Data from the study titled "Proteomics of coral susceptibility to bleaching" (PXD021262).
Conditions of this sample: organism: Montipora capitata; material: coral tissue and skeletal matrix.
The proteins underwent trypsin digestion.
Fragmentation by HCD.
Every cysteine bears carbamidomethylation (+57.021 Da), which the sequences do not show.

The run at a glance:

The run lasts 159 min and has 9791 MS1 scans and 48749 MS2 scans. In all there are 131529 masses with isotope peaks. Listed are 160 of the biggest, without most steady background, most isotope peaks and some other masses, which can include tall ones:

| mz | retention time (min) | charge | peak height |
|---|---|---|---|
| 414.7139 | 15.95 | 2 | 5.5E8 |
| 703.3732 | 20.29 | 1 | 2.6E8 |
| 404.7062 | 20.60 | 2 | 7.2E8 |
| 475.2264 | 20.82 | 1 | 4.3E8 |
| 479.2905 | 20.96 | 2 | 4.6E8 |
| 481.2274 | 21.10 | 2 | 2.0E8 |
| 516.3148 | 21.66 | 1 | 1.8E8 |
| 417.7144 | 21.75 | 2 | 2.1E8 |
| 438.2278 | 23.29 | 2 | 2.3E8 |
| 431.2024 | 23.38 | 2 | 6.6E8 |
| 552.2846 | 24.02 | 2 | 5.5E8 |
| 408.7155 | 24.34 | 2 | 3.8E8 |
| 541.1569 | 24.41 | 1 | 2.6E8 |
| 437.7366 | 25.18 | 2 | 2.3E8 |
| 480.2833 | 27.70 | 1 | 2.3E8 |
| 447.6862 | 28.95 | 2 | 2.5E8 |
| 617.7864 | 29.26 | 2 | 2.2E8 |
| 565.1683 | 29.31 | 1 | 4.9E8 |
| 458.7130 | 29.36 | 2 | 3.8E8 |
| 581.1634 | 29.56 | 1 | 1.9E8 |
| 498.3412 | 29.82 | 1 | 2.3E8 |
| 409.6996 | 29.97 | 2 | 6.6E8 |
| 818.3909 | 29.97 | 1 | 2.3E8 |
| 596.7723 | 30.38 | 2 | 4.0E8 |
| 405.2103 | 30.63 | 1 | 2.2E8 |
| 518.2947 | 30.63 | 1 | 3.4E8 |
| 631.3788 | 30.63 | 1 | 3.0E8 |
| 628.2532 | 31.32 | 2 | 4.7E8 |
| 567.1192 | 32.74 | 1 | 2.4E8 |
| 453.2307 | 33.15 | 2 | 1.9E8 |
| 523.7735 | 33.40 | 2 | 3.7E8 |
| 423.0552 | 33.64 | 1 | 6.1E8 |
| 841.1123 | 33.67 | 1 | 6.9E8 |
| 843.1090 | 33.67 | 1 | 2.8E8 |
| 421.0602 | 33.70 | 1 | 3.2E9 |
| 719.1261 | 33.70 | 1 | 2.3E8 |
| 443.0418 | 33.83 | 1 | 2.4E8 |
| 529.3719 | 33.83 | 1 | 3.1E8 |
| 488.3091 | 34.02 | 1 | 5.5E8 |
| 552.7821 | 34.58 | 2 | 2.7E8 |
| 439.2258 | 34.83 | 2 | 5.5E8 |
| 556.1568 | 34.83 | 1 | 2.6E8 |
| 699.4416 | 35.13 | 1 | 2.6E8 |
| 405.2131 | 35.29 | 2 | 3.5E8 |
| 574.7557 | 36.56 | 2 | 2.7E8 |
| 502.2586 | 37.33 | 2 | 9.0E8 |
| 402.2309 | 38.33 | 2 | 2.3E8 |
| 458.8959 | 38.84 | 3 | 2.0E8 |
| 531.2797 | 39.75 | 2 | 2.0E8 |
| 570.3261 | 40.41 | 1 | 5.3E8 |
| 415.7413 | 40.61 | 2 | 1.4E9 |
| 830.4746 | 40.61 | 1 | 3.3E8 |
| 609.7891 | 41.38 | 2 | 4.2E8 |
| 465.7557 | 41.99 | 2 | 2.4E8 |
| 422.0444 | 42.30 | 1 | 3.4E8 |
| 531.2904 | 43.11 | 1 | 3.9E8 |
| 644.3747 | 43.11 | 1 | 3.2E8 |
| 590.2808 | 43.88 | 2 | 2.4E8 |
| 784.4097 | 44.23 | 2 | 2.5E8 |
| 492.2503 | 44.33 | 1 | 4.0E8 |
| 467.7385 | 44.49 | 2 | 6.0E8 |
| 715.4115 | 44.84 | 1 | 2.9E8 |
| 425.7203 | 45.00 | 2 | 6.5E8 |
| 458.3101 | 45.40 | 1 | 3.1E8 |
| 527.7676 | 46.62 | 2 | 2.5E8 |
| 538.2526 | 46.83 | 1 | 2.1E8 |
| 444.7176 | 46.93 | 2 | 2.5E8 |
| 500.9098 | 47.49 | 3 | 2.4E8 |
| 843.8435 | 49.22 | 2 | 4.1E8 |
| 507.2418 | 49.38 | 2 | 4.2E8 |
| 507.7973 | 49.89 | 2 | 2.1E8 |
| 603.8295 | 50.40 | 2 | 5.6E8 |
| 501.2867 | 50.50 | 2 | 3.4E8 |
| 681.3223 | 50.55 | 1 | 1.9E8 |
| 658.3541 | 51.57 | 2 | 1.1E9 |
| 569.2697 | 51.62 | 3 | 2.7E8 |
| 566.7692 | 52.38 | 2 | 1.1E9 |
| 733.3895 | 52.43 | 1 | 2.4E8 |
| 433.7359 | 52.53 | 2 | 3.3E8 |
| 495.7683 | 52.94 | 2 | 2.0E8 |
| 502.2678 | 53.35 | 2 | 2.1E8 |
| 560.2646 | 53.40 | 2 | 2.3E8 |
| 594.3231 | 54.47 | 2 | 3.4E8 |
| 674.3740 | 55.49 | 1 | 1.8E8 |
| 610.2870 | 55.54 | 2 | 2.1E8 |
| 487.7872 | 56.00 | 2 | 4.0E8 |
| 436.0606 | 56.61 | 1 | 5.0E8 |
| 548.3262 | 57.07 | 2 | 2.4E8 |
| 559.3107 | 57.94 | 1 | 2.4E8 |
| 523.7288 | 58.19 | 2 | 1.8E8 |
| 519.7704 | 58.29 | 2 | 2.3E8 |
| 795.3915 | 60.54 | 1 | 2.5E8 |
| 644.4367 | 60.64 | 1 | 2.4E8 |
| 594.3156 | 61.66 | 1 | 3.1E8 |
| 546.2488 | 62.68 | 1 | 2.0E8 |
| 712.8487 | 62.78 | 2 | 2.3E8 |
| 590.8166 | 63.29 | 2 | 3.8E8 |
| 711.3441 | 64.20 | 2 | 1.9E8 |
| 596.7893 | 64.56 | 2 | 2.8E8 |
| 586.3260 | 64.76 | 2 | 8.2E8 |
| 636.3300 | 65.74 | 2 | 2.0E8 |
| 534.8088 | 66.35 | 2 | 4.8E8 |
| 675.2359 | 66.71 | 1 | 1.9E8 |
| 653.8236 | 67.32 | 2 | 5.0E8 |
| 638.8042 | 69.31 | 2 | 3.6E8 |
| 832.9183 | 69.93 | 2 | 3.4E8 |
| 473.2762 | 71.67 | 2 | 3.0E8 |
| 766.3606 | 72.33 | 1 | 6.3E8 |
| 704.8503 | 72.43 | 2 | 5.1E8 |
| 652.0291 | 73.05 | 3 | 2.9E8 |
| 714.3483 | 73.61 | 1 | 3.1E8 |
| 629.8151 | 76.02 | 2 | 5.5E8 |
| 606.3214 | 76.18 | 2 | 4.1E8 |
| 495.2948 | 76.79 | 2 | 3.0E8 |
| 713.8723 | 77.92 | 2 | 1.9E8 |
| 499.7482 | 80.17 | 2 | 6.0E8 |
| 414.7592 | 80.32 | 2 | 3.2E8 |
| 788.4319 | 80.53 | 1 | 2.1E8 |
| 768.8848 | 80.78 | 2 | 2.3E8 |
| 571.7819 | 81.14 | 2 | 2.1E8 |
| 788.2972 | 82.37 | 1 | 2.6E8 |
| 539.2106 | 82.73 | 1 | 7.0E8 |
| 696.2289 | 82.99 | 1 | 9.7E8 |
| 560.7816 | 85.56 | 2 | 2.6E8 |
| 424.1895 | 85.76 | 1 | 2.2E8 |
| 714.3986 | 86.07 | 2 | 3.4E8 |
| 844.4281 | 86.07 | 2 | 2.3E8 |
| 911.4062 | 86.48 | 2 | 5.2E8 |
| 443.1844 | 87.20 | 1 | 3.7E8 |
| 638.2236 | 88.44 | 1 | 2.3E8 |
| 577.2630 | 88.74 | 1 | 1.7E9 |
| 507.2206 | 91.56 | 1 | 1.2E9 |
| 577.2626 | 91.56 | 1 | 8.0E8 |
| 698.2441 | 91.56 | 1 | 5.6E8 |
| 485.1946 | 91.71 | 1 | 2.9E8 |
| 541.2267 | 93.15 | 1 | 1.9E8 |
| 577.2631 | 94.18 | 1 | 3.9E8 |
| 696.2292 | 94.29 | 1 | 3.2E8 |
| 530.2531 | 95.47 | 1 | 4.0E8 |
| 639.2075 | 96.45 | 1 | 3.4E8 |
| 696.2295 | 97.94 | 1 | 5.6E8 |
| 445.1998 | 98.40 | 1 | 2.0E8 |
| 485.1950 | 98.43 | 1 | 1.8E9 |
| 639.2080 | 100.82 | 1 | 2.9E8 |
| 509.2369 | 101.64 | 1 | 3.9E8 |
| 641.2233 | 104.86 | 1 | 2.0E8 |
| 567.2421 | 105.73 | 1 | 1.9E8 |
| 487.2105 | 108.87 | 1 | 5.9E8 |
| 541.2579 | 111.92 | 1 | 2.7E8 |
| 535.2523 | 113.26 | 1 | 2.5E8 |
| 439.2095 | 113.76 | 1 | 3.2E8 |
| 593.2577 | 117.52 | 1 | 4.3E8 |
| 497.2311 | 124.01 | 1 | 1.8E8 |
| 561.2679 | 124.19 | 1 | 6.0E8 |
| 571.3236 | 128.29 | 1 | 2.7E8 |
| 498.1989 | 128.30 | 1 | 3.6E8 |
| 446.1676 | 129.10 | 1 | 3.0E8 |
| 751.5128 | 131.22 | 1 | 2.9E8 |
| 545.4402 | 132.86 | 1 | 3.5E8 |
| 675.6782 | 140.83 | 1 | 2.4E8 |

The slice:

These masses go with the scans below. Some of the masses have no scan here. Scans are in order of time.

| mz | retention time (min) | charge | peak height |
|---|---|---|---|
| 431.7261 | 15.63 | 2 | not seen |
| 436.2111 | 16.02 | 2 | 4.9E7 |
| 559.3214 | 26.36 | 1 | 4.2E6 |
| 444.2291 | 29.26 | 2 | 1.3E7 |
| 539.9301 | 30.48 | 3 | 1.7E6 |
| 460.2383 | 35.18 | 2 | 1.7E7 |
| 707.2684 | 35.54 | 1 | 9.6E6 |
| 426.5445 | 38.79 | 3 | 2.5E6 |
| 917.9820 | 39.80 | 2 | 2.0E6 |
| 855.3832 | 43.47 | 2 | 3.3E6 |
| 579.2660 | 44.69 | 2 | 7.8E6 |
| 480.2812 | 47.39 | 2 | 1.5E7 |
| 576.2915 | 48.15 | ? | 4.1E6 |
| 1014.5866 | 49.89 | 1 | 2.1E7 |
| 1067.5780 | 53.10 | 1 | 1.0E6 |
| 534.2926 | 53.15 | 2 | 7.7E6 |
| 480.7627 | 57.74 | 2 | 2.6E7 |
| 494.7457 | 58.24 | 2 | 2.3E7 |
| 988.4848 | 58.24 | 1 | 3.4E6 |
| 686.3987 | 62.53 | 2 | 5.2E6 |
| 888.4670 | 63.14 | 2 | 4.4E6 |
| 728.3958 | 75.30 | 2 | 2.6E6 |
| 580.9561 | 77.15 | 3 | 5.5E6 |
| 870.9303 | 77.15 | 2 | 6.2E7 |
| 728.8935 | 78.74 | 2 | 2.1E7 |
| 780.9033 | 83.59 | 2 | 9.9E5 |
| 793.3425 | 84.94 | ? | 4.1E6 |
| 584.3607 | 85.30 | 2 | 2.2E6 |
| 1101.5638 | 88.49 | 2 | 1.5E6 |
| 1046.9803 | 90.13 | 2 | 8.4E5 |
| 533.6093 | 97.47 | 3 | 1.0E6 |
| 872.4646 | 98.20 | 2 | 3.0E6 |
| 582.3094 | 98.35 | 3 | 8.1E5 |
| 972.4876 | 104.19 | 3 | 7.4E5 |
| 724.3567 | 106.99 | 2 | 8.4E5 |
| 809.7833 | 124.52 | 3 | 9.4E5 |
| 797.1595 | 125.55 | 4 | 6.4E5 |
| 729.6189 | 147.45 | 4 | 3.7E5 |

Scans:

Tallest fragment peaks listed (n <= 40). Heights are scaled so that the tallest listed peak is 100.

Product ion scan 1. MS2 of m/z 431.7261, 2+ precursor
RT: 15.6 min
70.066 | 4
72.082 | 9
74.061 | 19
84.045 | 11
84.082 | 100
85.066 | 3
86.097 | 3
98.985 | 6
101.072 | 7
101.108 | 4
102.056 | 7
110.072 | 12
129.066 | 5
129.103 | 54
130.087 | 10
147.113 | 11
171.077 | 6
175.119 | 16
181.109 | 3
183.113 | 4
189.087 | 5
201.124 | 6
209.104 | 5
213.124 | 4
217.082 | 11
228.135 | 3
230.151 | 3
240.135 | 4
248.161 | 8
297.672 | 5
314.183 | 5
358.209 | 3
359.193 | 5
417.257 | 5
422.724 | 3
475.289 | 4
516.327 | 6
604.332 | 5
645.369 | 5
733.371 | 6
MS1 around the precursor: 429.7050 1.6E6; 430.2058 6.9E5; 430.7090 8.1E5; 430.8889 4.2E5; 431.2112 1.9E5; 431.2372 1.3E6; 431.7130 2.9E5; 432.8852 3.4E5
Labelled peaks: 72.08 [immonium V]; 74.06 [a1]; 84.05 [immonium E-H2O]; 84.08 [immonium K-NH3]; 101.11 [immonium K]; 102.06 [immonium E]; 175.12 [y1]; 189.09 [a2]; 217.08 [b2]; 314.18 [y5-H2O++]; 417.26 [y3]; 516.33 [y4]; 645.37 [y5]
Putative peptide: TDEVNKR isolated at M+1
How sure: likely
Other possibilities: none found

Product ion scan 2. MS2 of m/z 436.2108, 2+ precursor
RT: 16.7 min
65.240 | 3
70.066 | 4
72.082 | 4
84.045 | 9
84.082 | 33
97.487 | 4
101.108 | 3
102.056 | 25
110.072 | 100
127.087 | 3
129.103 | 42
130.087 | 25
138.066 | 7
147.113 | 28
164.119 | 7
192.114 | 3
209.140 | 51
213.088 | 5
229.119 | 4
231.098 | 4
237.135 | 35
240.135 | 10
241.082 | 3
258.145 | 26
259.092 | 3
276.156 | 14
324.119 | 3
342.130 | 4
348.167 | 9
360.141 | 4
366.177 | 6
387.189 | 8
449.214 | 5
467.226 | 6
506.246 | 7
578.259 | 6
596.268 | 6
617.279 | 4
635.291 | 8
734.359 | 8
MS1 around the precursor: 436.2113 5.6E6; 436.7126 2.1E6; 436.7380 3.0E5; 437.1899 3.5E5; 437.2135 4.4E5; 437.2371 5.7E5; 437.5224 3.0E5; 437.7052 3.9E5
Labelled peaks: 72.08 [immonium V]; 84.05 [immonium E-H2O]; 84.08 [immonium K-NH3]; 101.11 [immonium K]; 102.06 [immonium E]; 110.07 [immonium H]; 129.10 [y1-H2O]; 130.09 [y1-NH3]; 147.11 [y1]; 209.14 [a2]; 213.09 [internal ET-H2O]; 229.12 [internal VE]; 231.10 [internal ET]; 237.14 [b2]; 241.08 [internal EE-H2O]; 258.15 [y2-H2O]; 259.09 [internal EE]; 276.16 [y2]; 342.13 [internal ETE-H2O]; 348.17 [b3-H2O]; 360.14 [internal ETE]; 366.18 [b3]; 387.19 [y3-H2O]; 449.21 [b4-H2O]; 467.23 [b4]; 506.25 [y4]; 578.26 [b5-H2O]; 596.27 [b5]; 617.28 [y5-H2O]; 635.29 [y5]; 734.36 [y6]
Putative peptide: HVETEEK
How sure: very likely
Other possibilities: none found

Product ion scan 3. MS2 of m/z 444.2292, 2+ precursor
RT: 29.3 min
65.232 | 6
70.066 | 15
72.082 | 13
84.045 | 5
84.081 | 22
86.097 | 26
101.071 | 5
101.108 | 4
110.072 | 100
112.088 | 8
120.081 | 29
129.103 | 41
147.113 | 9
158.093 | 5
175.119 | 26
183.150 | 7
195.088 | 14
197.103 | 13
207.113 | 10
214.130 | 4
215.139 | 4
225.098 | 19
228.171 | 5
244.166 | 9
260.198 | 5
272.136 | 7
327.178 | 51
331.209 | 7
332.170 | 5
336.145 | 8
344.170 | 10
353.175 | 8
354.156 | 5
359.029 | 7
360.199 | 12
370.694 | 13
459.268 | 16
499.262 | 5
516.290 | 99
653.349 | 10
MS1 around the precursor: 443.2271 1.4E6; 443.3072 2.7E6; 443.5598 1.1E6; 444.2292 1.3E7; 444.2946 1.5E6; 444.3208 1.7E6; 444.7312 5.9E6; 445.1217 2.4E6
Labelled peaks: 72.08 [immonium V]; 110.07 [immonium H]; 112.09 [immonium R-NH3]; 120.08 [immonium F]; 158.09 [y1-NH3]; 175.12 [y1]; 195.09 [internal HG]; 197.10 [internal SH-CO]; 207.11 [a2]; 225.10 [internal SH]; 272.14 [y2-NH3]; 327.18 [y6++]; 344.17 [a3]; 354.16 [b3-H2O]; 360.20 [y3]; 370.69 [y7++]; 459.27 [y4]; 499.26 [y5-NH3]; 516.29 [y5]; 653.35 [y6]
Putative peptide: FSHGVANR
How sure: near certain
Other possibilities: none found

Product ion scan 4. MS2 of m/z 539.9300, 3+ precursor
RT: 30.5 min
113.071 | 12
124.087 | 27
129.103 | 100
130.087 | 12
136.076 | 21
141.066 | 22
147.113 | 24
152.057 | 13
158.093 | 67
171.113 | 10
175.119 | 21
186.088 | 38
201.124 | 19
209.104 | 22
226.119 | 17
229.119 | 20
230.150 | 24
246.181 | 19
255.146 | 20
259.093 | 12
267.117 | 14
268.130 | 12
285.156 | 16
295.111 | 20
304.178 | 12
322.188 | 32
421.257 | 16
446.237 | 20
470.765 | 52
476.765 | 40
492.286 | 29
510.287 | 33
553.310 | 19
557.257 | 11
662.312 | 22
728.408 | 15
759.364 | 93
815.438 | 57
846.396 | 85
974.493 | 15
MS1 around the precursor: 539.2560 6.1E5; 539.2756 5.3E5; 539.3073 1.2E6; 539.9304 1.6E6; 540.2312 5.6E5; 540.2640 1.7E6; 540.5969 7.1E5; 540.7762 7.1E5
Labelled peaks: 136.08 [y2-NH3++]; 158.09 [a2]; 175.12 [y1]; 186.09 [b2]; 446.24 [y4]; 662.31 [y6]; 759.36 [y7]; 846.40 [y8]; 974.49 [y9]
Putative peptide: NAIEDTKSPSESAP[Oxidation]R
How sure: toss-up
Other possibilities: none found

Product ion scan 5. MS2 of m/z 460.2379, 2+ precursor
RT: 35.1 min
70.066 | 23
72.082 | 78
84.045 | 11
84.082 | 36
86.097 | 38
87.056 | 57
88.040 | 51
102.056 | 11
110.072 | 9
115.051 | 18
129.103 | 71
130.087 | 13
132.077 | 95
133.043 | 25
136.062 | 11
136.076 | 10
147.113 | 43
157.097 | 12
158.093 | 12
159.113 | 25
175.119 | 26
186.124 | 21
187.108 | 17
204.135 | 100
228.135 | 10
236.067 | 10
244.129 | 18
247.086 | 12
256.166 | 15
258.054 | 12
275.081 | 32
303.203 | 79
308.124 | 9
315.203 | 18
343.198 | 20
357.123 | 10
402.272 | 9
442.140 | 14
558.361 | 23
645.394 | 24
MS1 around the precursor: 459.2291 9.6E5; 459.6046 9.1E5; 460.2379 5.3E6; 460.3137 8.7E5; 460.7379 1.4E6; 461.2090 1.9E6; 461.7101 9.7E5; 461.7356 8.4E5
Labelled peaks: 72.08 [immonium V]; 84.08 [immonium K-NH3]; 87.06 [a1]; 129.10 [y1-H2O]; 130.09 [y1-NH3]; 133.04 [immonium C(cam)]; 147.11 [y1]; 157.10 [internal VG]; 186.12 [y2-H2O]; 187.11 [y2-NH3]; 204.14 [y2]; 244.13 [internal SVG]; 247.09 [a2]; 256.17 [internal VGV]; 258.05 [b2-NH3]; 275.08 [b2]; 303.20 [y3]; 343.20 [internal SVGV]; 402.27 [y4]; 558.36 [y6]; 645.39 [y7]
Putative peptide: NCSVGVVGK
How sure: near certain
Other possibilities: none found

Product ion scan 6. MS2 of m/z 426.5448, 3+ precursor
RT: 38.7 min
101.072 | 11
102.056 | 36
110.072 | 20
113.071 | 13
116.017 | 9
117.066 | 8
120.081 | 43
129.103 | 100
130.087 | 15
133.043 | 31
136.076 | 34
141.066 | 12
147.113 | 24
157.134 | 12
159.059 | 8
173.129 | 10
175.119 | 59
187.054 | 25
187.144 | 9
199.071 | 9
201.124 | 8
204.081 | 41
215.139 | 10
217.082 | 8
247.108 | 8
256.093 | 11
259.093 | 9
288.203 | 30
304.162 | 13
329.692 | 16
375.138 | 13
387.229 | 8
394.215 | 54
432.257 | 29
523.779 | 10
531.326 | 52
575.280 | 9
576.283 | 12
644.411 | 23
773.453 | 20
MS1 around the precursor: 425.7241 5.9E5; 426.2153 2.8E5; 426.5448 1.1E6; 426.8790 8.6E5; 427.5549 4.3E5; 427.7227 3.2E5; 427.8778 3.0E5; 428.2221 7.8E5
Labelled peaks: 102.06 [immonium E]; 133.04 [a1]; 175.12 [y1]; 204.08 [a2]; 304.16 [y2]; 387.23 [y6++]; 432.26 [y3]; 523.78 [y9++]; 531.33 [y4]; 644.41 [y5]; 773.45 [y6]
Putative peptide: CAGSEEIVKER
How sure: near certain
Other possibilities: none found

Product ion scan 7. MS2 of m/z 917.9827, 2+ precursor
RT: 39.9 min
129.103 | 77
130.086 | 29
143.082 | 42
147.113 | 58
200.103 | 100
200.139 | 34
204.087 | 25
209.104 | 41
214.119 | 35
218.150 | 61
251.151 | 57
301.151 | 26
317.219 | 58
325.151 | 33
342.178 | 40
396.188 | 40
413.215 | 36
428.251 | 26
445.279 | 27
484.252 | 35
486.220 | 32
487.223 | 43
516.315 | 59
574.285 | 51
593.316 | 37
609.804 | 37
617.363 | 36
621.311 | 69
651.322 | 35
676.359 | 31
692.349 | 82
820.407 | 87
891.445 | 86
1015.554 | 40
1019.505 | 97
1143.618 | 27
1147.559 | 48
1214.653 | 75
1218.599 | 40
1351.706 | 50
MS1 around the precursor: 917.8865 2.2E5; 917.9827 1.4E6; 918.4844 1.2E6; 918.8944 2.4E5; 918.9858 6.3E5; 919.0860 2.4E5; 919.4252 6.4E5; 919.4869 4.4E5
Labelled peaks: 129.10 [y1-H2O]; 130.09 [y1-NH3]; 143.08 [b2]; 147.11 [y1]; 200.10 [internal AQ]; 200.14 [y2-H2O]; 209.10 [internal AH]; 214.12 [b3]; 218.15 [y2]; 301.15 [internal QAT]; 317.22 [y3]; 325.15 [b4-NH3]; 342.18 [b4]; 396.19 [b5-NH3]; 413.22 [b5]; 428.25 [y4-NH3]; 445.28 [y4]; 484.25 [b6]; 516.32 [y5]; 574.29 [b12++]; 593.32 [a7]; 609.80 [b13++]; 617.36 [y6]; 621.31 [b7]; 651.32 [b14-H2O++]; 676.36 [y13++]; 692.35 [b8]; 820.41 [b9]; 891.45 [b10]; 1015.55 [y10]; 1019.51 [b11]; 1143.62 [y11]; 1147.56 [b12]; 1214.65 [y12]; 1218.60 [b13]; 1351.71 [y13]
Putative peptide: AAAQAAHAQAQQATAQVAK
How sure: near certain
Other possibilities: none found

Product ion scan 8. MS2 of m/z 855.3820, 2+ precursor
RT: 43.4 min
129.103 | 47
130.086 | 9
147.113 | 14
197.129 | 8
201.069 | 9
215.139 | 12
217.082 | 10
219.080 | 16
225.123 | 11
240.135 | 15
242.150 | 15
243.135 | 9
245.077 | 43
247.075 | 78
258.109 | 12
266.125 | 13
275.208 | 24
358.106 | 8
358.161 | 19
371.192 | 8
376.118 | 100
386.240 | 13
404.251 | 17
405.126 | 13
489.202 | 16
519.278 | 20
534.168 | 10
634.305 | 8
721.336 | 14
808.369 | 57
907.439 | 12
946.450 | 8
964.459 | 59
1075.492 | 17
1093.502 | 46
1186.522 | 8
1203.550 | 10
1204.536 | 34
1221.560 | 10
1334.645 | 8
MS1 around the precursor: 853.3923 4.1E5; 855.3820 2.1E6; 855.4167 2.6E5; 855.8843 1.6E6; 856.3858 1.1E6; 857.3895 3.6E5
Labelled peaks: 217.08 [a2]; 245.08 [b2]; 358.11 [b3-H2O]; 376.12 [b3]; 489.20 [b4]; 1075.49 [y9-H2O]; 1093.50 [y9]; 1203.55 [y10-H2O]; 1204.54 [y10-NH3]; 1221.56 [y10]; 1334.65 [y11]
Putative peptide: DEMLQAE[Methyl]NETMQTR
How sure: long shot
Other possibilities: DEMLQAENE[Methyl]TMQTR (long shot)
The peaks do not settle the modification site.

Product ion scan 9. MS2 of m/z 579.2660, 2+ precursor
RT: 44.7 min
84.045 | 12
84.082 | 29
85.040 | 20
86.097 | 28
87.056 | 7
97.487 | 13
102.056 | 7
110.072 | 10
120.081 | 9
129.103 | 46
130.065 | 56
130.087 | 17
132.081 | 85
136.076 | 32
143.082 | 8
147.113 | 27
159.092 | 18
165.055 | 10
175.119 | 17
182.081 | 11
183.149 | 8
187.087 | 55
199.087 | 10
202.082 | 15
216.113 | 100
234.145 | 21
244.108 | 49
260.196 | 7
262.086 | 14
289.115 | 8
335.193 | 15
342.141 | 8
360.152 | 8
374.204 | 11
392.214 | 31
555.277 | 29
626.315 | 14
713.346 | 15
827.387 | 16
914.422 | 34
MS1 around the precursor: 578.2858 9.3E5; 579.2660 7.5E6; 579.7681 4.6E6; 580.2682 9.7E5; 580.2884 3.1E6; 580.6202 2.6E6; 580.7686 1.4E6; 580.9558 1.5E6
Labelled peaks: 84.08 [immonium K-NH3]; 87.06 [immonium N]; 129.10 [y1-H2O]; 130.09 [y1-NH3]; 136.08 [immonium Y]; 147.11 [y1]; 159.09 [immonium W]; 202.08 [internal SN]; 216.11 [a2]; 234.15 [y2]; 244.11 [b2]; 289.12 [internal SNS]; 335.19 [y3]; 360.15 [internal SNSA]; 374.20 [y4-H2O]; 392.21 [y4]; 555.28 [y5]; 626.32 [y6]; 713.35 [y7]; 827.39 [y8]; 914.42 [y9]
Putative peptide: GWSNSAYGTSK
How sure: near certain
Other possibilities: none found

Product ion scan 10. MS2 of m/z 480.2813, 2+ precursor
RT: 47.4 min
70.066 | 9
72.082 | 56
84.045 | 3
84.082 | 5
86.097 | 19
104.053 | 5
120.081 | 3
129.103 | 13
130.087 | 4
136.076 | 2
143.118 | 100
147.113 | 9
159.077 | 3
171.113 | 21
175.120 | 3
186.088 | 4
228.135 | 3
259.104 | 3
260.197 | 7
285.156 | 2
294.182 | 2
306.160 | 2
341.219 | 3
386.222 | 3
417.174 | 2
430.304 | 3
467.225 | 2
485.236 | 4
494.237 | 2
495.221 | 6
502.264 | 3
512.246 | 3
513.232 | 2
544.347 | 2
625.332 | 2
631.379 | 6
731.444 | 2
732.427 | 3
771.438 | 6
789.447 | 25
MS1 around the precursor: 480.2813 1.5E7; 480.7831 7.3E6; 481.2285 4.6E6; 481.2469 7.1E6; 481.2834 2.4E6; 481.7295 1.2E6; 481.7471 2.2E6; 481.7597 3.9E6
Labelled peaks: 72.08 [immonium V]; 84.08 [immonium K-NH3]; 86.10 [immonium L/I]; 129.10 [y1-H2O]; 130.09 [y1-NH3]; 143.12 [a2]; 147.11 [y1]; 159.08 [internal GT]; 171.11 [b2]; 228.14 [b3]; 259.10 [internal SNG]; 260.20 [y2]; 285.16 [internal NGL]; 386.22 [y8-H2O++]; 430.30 [y4]; 512.25 [b6-H2O]; 513.23 [b6-NH3]; 544.35 [y5]; 631.38 [y6]; 732.43 [y7]; 771.44 [y8-H2O]; 789.45 [y8]
Putative peptide: AVGTSNGLLK
How sure: near certain
Other possibilities: none found

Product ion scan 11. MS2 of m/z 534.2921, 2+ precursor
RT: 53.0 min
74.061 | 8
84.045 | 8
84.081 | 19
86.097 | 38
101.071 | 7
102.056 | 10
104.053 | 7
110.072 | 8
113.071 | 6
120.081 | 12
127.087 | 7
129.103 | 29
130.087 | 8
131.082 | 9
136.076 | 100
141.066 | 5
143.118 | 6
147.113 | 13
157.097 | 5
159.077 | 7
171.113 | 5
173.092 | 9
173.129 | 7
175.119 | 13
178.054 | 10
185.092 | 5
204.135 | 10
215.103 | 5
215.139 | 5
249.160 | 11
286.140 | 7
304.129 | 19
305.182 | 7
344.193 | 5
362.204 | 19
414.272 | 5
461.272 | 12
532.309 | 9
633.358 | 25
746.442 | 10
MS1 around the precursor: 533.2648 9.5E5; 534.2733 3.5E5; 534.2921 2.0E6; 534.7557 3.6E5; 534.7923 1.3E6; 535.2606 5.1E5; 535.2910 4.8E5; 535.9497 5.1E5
Labelled peaks: 74.06 [immonium T]; 84.08 [immonium K-NH3]; 86.10 [immonium L/I]; 129.10 [y1-H2O]; 130.09 [y1-NH3]; 131.08 [a2]; 136.08 [immonium Y]; 141.07 [b2-H2O]; 143.12 [internal AV-CO]; 147.11 [y1]; 157.10 [internal VG]; 159.08 [b2]; 171.11 [internal AV]; 173.09 [internal TA]; 204.14 [y2]; 215.14 [internal LT]; 304.13 [b3-H2O]; 305.18 [y3]; 344.19 [y4-H2O]; 362.20 [y4]; 461.27 [y5]; 532.31 [y6]; 633.36 [y7]; 746.44 [y8]
Putative peptide: GTYLTAVGTGK
How sure: near certain
Other possibilities: none found

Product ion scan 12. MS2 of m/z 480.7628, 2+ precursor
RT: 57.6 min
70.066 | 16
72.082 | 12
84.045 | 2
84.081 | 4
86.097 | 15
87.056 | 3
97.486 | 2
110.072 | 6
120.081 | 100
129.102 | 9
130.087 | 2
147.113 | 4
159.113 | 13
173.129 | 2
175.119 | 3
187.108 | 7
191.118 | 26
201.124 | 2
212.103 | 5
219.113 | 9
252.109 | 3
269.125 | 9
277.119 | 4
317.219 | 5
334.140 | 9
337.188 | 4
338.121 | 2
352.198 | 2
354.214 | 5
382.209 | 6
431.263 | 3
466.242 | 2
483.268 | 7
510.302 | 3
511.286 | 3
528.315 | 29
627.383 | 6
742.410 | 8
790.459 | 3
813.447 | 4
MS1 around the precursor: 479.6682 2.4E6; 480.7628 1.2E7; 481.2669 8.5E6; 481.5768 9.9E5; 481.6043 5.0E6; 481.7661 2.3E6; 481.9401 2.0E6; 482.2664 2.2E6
Labelled peaks: 70.07 [immonium P]; 72.08 [immonium V]; 84.08 [immonium K-NH3]; 86.10 [immonium L/I]; 87.06 [immonium N]; 120.08 [immonium F]; 129.10 [y1-H2O]; 130.09 [y1-NH3]; 147.11 [y1]; 191.12 [a2]; 212.10 [internal PN]; 219.11 [b2]; 269.13 [internal PNG]; 317.22 [y3]; 334.14 [b3]; 382.21 [internal PNGL]; 431.26 [y4]; 511.29 [y5-NH3]; 528.32 [y5]; 627.38 [y6]; 742.41 [y7]; 813.45 [y8]
Putative peptide: FADVPNGLK
How sure: near certain
Other possibilities: none found

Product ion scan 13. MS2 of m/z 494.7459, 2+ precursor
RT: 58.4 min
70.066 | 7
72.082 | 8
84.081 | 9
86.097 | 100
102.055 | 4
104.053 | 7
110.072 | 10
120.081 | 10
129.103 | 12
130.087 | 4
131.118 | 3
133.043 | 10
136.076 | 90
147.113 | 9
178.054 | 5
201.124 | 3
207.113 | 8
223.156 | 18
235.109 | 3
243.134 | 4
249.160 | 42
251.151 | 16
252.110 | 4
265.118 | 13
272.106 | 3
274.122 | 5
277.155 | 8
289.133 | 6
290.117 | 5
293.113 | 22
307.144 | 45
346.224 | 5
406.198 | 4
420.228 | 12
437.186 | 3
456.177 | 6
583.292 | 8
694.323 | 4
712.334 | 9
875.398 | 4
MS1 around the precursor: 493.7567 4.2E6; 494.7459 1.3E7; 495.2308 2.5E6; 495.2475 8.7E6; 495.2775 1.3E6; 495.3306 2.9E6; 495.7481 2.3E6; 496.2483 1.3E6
Labelled peaks: 84.08 [immonium K-NH3]; 86.10 [immonium L/I]; 102.06 [immonium E]; 129.10 [y1-H2O]; 130.09 [y1-NH3]; 133.04 [immonium C(cam)]; 136.08 [immonium Y]; 147.11 [y1]; 249.16 [a2]; 265.12 [internal YE-CO]; 274.12 [internal LC]; 277.16 [b2]; 289.13 [y2-H2O]; 290.12 [y2-NH3]; 293.11 [internal YE]; 307.14 [y2]; 406.20 [b3]; 420.23 [y3]; 437.19 [internal YLC]; 456.18 [internal YEY]; 583.29 [y4]; 694.32 [y5-H2O]; 712.33 [y5]; 875.40 [y6]
Putative peptide: LYEYLCK
How sure: near certain
Other possibilities: none found

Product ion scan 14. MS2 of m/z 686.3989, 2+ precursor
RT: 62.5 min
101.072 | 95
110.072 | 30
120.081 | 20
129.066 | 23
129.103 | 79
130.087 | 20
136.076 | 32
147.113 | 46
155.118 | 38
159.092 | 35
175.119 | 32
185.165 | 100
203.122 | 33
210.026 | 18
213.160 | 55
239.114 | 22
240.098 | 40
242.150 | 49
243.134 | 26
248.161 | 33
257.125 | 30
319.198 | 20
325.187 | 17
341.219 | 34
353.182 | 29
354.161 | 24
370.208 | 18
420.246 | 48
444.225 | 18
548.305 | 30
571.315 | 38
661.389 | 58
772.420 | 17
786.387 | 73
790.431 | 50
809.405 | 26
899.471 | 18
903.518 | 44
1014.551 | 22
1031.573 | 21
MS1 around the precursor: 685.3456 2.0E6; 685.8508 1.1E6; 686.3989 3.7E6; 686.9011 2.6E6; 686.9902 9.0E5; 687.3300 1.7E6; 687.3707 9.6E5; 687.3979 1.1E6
Labelled peaks: 101.07 [immonium Q]; 129.10 [y1-H2O]; 130.09 [y1-NH3]; 147.11 [y1]; 185.17 [a2]; 213.16 [b2]; 242.15 [internal LQ]; 243.13 [internal LE]; 248.16 [y2]; 257.13 [internal QQ]; 319.20 [y3]; 341.22 [b3]; 370.21 [internal LQQ]; 420.25 [y4]; 548.31 [y5]; 571.32 [y10-H2O++]; 661.39 [y6]; 772.42 [y7-H2O]; 790.43 [y7]; 903.52 [y8]; 1014.55 [y9-NH3]; 1031.57 [y9]
Putative peptide: VLQQLELQTATK
How sure: near certain
Other possibilities: none found

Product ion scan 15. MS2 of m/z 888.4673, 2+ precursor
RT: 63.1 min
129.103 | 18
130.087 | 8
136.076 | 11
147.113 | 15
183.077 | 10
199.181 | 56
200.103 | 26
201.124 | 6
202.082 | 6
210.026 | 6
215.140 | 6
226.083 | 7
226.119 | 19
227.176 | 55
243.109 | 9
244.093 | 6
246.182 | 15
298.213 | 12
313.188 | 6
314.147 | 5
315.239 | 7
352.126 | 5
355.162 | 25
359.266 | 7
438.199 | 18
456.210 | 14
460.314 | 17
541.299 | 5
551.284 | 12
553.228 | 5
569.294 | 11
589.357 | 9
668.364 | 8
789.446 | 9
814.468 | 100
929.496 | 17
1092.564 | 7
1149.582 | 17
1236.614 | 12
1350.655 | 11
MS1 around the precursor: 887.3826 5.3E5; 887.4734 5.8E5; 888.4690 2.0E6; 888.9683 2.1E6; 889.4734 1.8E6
Labelled peaks: no ion series assigned
Putative peptide: none found

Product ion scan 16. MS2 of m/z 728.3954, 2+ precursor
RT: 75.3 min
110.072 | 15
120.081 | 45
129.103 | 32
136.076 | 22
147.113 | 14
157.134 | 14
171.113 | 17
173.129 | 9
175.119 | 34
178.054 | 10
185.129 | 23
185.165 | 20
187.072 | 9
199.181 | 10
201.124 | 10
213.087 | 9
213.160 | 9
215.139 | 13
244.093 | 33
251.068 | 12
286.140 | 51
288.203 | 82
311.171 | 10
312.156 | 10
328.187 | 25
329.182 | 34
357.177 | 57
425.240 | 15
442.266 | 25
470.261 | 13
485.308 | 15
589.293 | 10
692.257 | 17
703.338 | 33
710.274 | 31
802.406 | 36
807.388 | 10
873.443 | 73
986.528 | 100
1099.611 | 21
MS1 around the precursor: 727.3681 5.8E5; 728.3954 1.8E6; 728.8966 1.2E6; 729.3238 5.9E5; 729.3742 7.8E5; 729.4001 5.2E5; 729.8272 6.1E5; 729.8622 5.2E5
Labelled peaks: 157.13 [internal AI-CO]; 171.11 [b2]; 175.12 [y1]; 185.13 [internal AI]; 187.07 [internal DA]; 244.09 [internal GDA]; 286.14 [b3]; 288.20 [y2]; 329.18 [a4]; 357.18 [b4]; 442.27 [a5]; 470.26 [b5]; 589.29 [y5]; 703.34 [y6]; 802.41 [y7]; 873.44 [y8]; 986.53 [y9]; 1099.61 [y10]
Putative peptide: IGDAILAVNGEDLR
How sure: near certain
Other possibilities: none found

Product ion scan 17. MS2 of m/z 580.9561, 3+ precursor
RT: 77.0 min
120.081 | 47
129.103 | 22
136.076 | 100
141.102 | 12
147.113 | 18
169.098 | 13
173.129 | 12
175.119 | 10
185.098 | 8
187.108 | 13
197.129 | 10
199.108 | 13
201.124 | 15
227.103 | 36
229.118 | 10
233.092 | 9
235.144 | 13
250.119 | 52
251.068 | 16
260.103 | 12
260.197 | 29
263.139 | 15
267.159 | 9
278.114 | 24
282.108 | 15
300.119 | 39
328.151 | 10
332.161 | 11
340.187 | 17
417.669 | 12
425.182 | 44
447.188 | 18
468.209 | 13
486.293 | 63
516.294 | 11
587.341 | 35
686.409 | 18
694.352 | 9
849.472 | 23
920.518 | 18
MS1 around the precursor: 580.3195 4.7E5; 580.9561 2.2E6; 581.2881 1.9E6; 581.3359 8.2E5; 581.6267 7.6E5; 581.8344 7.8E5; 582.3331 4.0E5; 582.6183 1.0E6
Labelled peaks: 120.08 [immonium F]; 129.10 [y1-H2O]; 136.08 [immonium Y]; 141.10 [internal PA-CO]; 147.11 [y1]; 169.10 [internal PA]; 173.13 [internal VT-CO]; 199.11 [internal TP]; 201.12 [internal VT]; 227.10 [internal PE]; 235.14 [internal YV-CO]; 250.12 [a2]; 260.10 [b2-H2O]; 260.20 [y2]; 263.14 [internal YV]; 278.11 [b2]; 282.11 [internal PSD-H2O]; 300.12 [internal PSD]; 328.15 [internal TPE]; 332.16 [internal FPS]; 340.19 [internal PEI]; 425.18 [b3]; 447.19 [internal FPSD]; 468.21 [internal PSDPA]; 486.29 [y4]; 587.34 [y5]; 686.41 [y6]; 849.47 [y7]; 920.52 [y8]
Putative peptide: NYFPSDPAYVTPEIK
How sure: near certain
Other possibilities: none found

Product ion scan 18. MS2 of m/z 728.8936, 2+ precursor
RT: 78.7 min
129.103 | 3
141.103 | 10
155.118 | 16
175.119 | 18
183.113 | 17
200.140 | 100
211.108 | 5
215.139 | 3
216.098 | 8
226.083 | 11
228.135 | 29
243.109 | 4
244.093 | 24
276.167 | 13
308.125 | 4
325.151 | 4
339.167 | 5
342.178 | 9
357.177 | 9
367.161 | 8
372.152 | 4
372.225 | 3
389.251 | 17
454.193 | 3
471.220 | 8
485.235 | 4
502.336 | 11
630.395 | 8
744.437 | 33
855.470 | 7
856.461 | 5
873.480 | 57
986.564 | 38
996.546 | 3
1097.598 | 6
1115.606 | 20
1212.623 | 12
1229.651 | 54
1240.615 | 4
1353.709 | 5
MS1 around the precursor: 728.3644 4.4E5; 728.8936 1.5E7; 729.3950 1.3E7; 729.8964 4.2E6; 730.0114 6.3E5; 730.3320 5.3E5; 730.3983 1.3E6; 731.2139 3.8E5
Labelled peaks: 175.12 [y1]; 200.14 [a2]; 211.11 [b2-NH3]; 215.14 [internal LT]; 216.10 [internal NE-CO]; 226.08 [internal NE-H2O]; 228.14 [b2]; 243.11 [internal NQ]; 244.09 [internal NE]; 276.17 [y2]; 325.15 [b3-NH3]; 339.17 [internal INE-H2O]; 342.18 [b3]; 357.18 [internal INE]; 372.15 [internal ENQ]; 372.23 [y3-NH3]; 389.25 [y3]; 454.19 [b4-NH3]; 471.22 [b4]; 485.24 [internal IENQ]; 502.34 [y4]; 630.40 [y5]; 744.44 [y6]; 855.47 [y7-H2O]; 856.46 [y7-NH3]; 873.48 [y7]; 986.56 [y8]; 1097.60 [y9-H2O]; 1115.61 [y9]; 1212.62 [y10-NH3]; 1229.65 [y10]
Putative peptide: NINEIENQILTR
How sure: near certain
Other possibilities: none found

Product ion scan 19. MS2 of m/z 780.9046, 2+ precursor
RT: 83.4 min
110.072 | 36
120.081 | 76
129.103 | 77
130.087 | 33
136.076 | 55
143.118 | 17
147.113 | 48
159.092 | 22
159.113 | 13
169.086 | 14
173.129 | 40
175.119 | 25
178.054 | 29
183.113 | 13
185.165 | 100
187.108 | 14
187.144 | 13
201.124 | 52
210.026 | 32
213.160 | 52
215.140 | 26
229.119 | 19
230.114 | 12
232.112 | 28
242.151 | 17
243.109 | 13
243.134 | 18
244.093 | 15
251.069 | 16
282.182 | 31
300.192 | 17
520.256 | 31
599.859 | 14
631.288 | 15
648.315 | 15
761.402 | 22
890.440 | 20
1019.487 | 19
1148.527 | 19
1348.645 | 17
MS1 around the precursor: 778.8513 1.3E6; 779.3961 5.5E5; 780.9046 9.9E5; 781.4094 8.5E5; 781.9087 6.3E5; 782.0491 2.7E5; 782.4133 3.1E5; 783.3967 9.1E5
Labelled peaks: 129.10 [y1-H2O]; 130.09 [y1-NH3]; 147.11 [y1]; 185.17 [a2]; 213.16 [b2]; 282.18 [b3-H2O]; 300.19 [b3]; 520.26 [y4]; 631.29 [y5-NH3]; 648.32 [y5]; 761.40 [y6]; 890.44 [y7]; 1019.49 [y8]; 1148.53 [y9]; 1348.65 [y11]
Putative peptide: IVSLEEELQNQMK
How sure: near certain
Other possibilities: none found

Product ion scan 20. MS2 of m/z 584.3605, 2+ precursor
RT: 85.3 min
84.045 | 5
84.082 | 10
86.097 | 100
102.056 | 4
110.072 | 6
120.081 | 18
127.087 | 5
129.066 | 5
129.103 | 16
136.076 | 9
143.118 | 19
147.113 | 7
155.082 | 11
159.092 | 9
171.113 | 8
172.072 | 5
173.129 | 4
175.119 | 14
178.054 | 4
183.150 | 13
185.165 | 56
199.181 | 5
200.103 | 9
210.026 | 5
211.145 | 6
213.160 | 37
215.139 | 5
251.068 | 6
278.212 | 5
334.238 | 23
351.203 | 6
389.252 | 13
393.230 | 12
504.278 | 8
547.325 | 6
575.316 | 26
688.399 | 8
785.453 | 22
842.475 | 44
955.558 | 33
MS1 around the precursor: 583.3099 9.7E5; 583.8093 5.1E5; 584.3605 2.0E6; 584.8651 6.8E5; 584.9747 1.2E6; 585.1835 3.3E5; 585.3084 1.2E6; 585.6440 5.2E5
Labelled peaks: 86.10 [immonium L/I]; 127.09 [internal GP-CO]; 143.12 [internal LG-CO]; 155.08 [internal GP]; 171.11 [internal LG]; 175.12 [y1]; 183.15 [internal PI-CO]; 185.17 [a2]; 211.15 [internal PI]; 213.16 [b2]; 215.14 [internal IT]; 389.25 [y3]; 393.23 [y7++]; 504.28 [y4]; 575.32 [y5]; 688.40 [y6]; 785.45 [y7]; 842.48 [y8]; 955.56 [y9]
Putative peptide: VLLGPIADITR
How sure: near certain
Other possibilities: none found

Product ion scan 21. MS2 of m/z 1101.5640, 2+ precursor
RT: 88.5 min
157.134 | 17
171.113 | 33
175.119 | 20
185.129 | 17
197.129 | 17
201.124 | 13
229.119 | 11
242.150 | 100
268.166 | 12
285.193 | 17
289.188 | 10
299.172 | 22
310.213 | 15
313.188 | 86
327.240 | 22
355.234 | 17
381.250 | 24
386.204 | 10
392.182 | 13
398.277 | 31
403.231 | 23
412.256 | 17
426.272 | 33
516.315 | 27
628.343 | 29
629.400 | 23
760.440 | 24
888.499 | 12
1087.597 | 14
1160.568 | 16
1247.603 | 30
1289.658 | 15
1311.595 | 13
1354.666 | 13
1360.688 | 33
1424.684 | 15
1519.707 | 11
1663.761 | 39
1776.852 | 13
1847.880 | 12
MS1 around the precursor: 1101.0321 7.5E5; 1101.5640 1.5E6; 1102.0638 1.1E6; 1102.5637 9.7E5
Labelled peaks: 157.13 [internal AI-CO]; 171.11 [b2]; 185.13 [internal AI]; 201.12 [y2-NH3]; 242.15 [b3]; 289.19 [y3]; 299.17 [internal LNA]; 313.19 [internal GAIA]; 327.24 [a4]; 355.23 [b4]; 386.20 [y4-NH3]; 398.28 [a5]; 403.23 [y4]; 412.26 [internal LLNA]; 426.27 [b5]; 516.32 [y5]; 629.40 [y6]; 760.44 [y7]; 888.50 [y8]; 1087.60 [y10]; 1289.66 [y12]; 1519.71 [y14]; 1663.76 [y16]; 1776.85 [y17]; 1847.88 [y18]
Putative peptide: LGAIALGSDDSDAQQMLLNAAK
How sure: near certain
Other possibilities: none found

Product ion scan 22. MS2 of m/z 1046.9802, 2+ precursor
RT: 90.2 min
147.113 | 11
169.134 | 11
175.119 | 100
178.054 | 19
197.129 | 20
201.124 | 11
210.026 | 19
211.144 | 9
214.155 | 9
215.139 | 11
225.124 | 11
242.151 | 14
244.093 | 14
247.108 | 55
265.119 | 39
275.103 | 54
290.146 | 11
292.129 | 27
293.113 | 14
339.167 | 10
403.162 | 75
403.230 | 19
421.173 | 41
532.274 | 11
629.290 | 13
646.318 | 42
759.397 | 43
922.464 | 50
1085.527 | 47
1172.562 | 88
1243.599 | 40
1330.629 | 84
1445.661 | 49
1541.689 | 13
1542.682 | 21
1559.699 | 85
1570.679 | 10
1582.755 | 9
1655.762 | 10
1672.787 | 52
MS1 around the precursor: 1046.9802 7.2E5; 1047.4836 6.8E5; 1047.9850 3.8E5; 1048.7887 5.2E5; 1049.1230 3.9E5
Labelled peaks: 175.12 [y1]; 214.16 [internal QL-CO]; 242.15 [internal QL]; 244.09 [internal NE]; 265.12 [a2]; 275.10 [b2-H2O]; 290.15 [y2]; 292.13 [internal YQ]; 293.11 [b2]; 403.16 [b3-H2O]; 403.23 [y3]; 421.17 [b3]; 532.27 [y4]; 629.29 [y5-NH3]; 646.32 [y5]; 759.40 [y6]; 922.46 [y7]; 1085.53 [y8]; 1172.56 [y9]; 1243.60 [y10]; 1330.63 [y11]; 1445.66 [y12]; 1541.69 [y13-H2O]; 1542.68 [y13-NH3]; 1559.70 [y13]; 1655.76 [y14-NH3]; 1672.79 [y14]
Putative peptide: EYQLNDSASYYLNELDR
How sure: near certain
Other possibilities: none found

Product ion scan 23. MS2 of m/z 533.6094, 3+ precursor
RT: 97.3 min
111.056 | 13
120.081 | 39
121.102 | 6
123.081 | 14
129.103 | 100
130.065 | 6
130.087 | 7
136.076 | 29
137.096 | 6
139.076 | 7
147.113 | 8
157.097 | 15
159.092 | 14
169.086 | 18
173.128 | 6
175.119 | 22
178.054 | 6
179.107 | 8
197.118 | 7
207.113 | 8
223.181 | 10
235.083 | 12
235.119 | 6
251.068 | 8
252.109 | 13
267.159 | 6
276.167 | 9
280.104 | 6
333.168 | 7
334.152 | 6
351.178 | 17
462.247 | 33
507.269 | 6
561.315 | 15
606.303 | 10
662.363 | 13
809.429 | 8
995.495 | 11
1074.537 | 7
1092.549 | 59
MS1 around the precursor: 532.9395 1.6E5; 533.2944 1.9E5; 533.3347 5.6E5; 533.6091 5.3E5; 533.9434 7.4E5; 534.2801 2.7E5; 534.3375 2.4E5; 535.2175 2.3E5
Labelled peaks: 120.08 [immonium F]; 129.10 [a2]; 157.10 [b2]; 159.09 [immonium W]; 175.12 [y1]; 235.12 [internal HP]; 252.11 [internal NH]; 276.17 [y2]; 351.18 [internal VNH]; 462.25 [y3]; 507.27 [b5]; 561.32 [y4]; 606.30 [y10-H2O++]; 662.36 [y5]; 809.43 [y6]; 995.50 [y8]; 1074.54 [y9-H2O]; 1092.55 [y9]
Putative peptide: GVVNHPGEFTVWTR
How sure: near certain
Other possibilities: none found

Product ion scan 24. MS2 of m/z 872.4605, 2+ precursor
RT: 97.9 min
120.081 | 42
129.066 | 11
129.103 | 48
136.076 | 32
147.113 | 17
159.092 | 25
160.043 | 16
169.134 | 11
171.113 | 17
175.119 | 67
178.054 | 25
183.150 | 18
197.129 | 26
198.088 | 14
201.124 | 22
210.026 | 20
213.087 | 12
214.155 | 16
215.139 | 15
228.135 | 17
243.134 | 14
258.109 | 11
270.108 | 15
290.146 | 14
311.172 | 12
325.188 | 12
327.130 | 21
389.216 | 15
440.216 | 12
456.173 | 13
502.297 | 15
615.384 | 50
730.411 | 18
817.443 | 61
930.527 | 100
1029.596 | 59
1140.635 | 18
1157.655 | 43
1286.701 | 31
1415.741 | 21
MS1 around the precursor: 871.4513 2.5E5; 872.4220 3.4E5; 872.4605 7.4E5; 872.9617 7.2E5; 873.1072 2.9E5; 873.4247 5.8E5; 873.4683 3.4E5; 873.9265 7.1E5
Labelled peaks: 171.11 [b2]; 175.12 [y1]; 201.12 [internal LS]; 228.14 [b3]; 258.11 [internal EQ]; 290.15 [y2]; 311.17 [b4-H2O]; 389.22 [y3]; 440.22 [b5-H2O]; 502.30 [y4]; 615.38 [y5]; 730.41 [y6]; 817.44 [y7]; 930.53 [y8]; 1029.60 [y9]; 1140.64 [y10-NH3]; 1157.66 [y10]; 1286.70 [y11]; 1415.74 [y12]
Putative peptide: IGGTEEQVLSDILVDR
How sure: near certain
Other possibilities: none found

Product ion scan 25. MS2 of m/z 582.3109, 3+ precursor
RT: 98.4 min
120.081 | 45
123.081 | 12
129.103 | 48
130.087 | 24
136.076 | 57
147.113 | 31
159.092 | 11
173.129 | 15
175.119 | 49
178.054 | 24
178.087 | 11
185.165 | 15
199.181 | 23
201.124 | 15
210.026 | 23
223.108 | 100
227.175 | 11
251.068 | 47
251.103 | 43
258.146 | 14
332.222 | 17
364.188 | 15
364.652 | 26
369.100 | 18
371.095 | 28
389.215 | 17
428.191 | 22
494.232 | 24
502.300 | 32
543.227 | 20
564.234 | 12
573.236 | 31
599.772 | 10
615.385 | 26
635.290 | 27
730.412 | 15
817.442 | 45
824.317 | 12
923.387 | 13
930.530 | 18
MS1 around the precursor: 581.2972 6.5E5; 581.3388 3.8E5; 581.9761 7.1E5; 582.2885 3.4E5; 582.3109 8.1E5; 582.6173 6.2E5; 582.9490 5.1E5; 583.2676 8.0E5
Labelled peaks: 175.12 [y1]; 389.22 [y3]; 502.30 [y4]; 615.39 [y5]; 730.41 [y6]; 817.44 [y7]; 930.53 [y8]
Putative peptide: IGGTEEQVLSDILVDR isolated at M+1
How sure: very likely
Other possibilities: none found

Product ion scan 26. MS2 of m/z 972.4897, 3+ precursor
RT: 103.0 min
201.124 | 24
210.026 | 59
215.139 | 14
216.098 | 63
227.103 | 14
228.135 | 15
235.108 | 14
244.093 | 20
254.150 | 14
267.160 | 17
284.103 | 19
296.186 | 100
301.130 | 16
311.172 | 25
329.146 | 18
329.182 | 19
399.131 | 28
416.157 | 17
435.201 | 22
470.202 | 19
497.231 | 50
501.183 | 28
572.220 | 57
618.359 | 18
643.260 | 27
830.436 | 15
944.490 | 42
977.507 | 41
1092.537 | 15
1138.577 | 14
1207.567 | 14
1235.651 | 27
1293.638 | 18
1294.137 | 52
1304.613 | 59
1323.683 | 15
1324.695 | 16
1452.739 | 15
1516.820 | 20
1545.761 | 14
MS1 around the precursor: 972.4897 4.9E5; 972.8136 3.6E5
Labelled peaks: 216.10 [b2]; 311.17 [b3-H2O]; 329.18 [b3]; 618.36 [y5]; 830.44 [y7]; 977.51 [y8]; 1293.64 [y22++]; 1294.14 [y22++ isotope]
Putative peptide: NTLPSNETLKQELQPDEFPDRSEVK isolated at M+1
How sure: toss-up
Other possibilities: none found

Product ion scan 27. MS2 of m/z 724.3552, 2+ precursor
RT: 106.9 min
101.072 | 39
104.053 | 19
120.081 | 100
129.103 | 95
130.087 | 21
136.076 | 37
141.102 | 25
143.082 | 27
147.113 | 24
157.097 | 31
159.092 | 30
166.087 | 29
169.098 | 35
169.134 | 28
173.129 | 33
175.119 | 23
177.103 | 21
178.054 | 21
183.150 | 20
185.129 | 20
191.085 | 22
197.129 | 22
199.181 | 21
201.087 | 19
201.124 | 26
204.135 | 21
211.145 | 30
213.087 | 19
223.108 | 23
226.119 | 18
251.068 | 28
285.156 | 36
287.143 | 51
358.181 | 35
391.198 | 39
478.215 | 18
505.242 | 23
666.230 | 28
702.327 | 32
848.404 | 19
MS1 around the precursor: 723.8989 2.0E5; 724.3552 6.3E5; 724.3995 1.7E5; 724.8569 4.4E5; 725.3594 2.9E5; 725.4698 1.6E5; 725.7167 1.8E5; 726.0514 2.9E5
Labelled peaks: 101.07 [immonium Q]; 104.05 [immonium M]; 129.10 [y1-H2O]; 130.09 [y1-NH3]; 147.11 [y1]; 287.14 [b2]; 358.18 [b3]; 478.22 [y4]; 702.33 [y6-H2O]; 848.40 [y7]
Putative peptide: [Acetyl]-MLAELQELDESK
How sure: very likely
Other possibilities: none found

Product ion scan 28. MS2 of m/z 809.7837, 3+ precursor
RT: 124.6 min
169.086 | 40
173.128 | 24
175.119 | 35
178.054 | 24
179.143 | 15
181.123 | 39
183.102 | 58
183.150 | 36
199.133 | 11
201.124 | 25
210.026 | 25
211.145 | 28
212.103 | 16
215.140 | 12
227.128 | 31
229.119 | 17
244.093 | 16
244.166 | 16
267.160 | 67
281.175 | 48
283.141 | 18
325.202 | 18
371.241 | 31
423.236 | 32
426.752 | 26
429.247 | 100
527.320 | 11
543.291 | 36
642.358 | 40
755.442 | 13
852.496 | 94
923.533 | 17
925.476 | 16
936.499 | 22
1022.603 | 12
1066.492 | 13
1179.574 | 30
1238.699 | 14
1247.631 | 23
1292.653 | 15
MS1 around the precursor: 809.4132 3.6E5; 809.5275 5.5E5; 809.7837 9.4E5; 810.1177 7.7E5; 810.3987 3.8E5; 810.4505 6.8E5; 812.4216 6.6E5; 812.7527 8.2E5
Labelled peaks: 201.12 [a2]; 229.12 [b2]; 283.14 [internal PGQ]; 426.75 [y8++]; 429.25 [y4]; 543.29 [y5]; 642.36 [y6]; 755.44 [y7]; 852.50 [y8]; 923.53 [y9]; 1022.60 [y10]; 1179.57 [b10]; 1292.65 [b11]
Putative peptide: LDDQFFLGKDILVAPIVNPGQK
How sure: very likely
Other possibilities: none found

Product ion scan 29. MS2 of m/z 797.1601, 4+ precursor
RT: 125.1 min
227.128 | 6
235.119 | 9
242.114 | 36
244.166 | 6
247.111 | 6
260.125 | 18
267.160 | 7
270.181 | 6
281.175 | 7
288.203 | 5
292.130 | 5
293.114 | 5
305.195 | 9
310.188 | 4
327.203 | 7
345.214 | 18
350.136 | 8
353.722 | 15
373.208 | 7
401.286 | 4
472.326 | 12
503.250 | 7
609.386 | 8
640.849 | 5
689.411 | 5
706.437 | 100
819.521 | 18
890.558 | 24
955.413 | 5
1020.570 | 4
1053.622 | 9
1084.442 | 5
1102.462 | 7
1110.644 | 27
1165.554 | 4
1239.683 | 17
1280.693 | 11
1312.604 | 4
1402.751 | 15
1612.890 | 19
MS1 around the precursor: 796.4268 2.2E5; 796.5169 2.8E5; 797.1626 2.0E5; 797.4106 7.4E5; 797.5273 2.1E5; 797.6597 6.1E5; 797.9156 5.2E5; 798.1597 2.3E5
Labelled peaks: 235.12 [internal PH]; 242.11 [b3-H2O]; 260.13 [b3]; 270.18 [internal GIV]; 288.20 [y2]; 292.13 [internal GYA]; 293.11 [internal YE]; 305.20 [y5++]; 345.21 [a4]; 350.14 [internal FDS]; 353.72 [y6++]; 373.21 [b4]; 401.29 [y3]; 472.33 [y4]; 503.25 [internal PIYE]; 609.39 [y5]; 689.41 [y6-NH3]; 706.44 [y6]; 819.52 [y7]; 890.56 [y8]; 1053.62 [y9]; 1110.64 [y10]; 1239.68 [y11]; 1402.75 [y12]; 1612.89 [y14]
Putative peptide: TTGIVFDSGDGVSHTVPIYEGYALPHAILR
How sure: toss-up
Other possibilities: TTGIVM[Oxidation]DSGDGVSHTVPIYEGYALPHAILR (long shot)

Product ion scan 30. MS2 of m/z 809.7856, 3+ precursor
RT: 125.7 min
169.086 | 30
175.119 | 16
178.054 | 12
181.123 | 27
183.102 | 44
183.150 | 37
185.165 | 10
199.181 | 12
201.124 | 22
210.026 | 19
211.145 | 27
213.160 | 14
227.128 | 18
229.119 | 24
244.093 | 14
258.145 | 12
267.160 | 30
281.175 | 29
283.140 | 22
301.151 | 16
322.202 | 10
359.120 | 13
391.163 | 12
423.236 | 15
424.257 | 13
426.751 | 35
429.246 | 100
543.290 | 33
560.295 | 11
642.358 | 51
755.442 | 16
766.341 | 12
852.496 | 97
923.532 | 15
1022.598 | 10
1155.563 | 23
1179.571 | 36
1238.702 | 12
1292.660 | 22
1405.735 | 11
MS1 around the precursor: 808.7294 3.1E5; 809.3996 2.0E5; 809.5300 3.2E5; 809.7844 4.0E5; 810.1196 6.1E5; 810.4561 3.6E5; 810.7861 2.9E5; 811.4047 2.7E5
The same precursor as scan 28. Shared peaks include that scan's y4, y5, y6, y7, y8, y8++, y9 and y10.
Labelled peaks: 183.15 [internal PI-CO]; 185.17 [internal LV-CO]; 201.12 [a2]; 211.15 [internal PI]; 213.16 [internal LV]; 229.12 [b2]; 244.09 [internal DQ]; 258.15 [y2-NH3]; 283.14 [internal PGQ]; 301.15 [internal GKD]; 359.12 [internal DDQ]; 391.16 [internal DQF]; 424.26 [internal PIVN]; 426.75 [y8++]; 429.25 [y4]; 543.29 [y5]; 642.36 [y6]; 755.44 [y7]; 766.34 [b6]; 852.50 [y8]; 923.53 [y9]; 1022.60 [y10]; 1179.57 [b10]; 1292.66 [b11]; 1405.74 [b12]
Putative peptide: LDDQFFLGKDILVAPIVNPGQK
How sure: near certain
Other possibilities: none found

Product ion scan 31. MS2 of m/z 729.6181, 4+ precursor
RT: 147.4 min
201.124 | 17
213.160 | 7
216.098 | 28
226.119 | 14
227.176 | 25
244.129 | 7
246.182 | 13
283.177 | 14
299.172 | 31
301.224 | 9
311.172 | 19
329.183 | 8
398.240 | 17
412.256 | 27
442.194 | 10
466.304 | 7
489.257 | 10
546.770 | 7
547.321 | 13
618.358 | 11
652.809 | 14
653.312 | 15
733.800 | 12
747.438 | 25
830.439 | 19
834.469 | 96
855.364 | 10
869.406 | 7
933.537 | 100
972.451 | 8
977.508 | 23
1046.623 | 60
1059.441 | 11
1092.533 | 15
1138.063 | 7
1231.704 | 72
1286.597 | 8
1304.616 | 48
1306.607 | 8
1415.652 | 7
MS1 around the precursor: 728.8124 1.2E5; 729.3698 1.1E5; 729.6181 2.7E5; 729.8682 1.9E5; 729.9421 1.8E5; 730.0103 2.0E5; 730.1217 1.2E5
Labelled peaks: 216.10 [b2]; 246.18 [y2]; 311.17 [b3-H2O]; 329.18 [b3]; 489.26 [y8++]; 618.36 [y5]; 830.44 [y7]; 977.51 [y8]
Putative peptide: NTLPSNETLKQELQPDEFPDRSEVK isolated at M+1
How sure: likely
Other possibilities: NTLPSN[Deamidated]ETLKQELQPDEFPDRSEVK (long shot)
The extra dalton could be deamidation or an isotope peak.

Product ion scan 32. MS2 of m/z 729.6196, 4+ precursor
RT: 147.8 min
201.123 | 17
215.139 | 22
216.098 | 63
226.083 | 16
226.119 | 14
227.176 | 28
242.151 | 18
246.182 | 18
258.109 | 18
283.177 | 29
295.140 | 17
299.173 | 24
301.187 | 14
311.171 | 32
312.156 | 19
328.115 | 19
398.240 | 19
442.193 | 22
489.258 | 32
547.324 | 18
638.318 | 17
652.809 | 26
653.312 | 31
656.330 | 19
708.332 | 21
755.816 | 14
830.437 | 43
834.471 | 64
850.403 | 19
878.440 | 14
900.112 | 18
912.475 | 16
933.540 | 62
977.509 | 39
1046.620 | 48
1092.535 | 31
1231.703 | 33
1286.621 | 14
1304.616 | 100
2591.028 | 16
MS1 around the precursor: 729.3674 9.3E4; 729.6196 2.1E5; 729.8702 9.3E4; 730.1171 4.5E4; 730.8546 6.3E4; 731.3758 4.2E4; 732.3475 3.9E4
Labelled peaks: 216.10 [b2]; 246.18 [y2]; 301.19 [a3]; 311.17 [b3-H2O]; 312.16 [b3-NH3]; 489.26 [y8++]; 830.44 [y7]; 977.51 [y8]
Putative peptide: NTLPSNETLKQELQPDEFPDRSEVK isolated at M+1
How sure: toss-up
Other possibilities: none found

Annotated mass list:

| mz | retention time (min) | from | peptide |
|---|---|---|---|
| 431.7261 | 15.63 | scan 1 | TDEVNKR isolated at M+1 (uncertain) |
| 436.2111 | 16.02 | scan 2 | HVETEEK |
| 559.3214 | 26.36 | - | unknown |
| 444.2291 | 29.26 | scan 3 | FSHGVANR |
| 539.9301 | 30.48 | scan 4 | NAIEDTKSPSESAP[Oxidation]R (uncertain) |
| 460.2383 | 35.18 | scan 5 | NCSVGVVGK |
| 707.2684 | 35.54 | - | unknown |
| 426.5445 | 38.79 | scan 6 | CAGSEEIVKER |
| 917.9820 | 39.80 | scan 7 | AAAQAAHAQAQQATAQVAK |
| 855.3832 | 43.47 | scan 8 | DEMLQAE[Methyl]NETMQTR (only a guess) |
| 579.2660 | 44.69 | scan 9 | GWSNSAYGTSK |
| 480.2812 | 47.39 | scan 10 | AVGTSNGLLK |
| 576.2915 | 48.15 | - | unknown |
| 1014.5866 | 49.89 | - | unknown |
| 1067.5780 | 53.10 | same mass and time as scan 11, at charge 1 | GTYLTAVGTGK |
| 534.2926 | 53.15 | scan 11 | GTYLTAVGTGK |
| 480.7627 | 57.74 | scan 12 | FADVPNGLK |
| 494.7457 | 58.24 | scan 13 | LYEYLCK |
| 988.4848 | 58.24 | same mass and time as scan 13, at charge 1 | LYEYLCK |
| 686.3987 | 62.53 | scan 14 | VLQQLELQTATK |
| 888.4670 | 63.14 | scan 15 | unknown |
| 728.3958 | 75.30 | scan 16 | IGDAILAVNGEDLR |
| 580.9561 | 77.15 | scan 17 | NYFPSDPAYVTPEIK |
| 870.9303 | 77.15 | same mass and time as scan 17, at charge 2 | NYFPSDPAYVTPEIK |
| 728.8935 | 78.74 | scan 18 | NINEIENQILTR |
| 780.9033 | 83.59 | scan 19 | IVSLEEELQNQMK |
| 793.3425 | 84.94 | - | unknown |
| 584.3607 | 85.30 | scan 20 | VLLGPIADITR |
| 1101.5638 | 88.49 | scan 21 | LGAIALGSDDSDAQQMLLNAAK |
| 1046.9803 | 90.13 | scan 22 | EYQLNDSASYYLNELDR |
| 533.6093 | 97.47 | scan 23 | GVVNHPGEFTVWTR |
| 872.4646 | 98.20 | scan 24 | IGGTEEQVLSDILVDR |
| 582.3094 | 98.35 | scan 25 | IGGTEEQVLSDILVDR isolated at M+1 |
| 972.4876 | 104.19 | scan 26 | NTLPSNETLKQELQPDEFPDRSEVK isolated at M+1 (uncertain) |
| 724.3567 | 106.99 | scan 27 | [Acetyl]-MLAELQELDESK |
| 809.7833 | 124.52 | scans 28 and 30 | LDDQFFLGKDILVAPIVNPGQK |
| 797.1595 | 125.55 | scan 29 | TTGIVFDSGDGVSHTVPIYEGYALPHAILR (uncertain) |
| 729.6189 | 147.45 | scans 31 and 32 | NTLPSNETLKQELQPDEFPDRSEVK isolated at M+1 (uncertain) |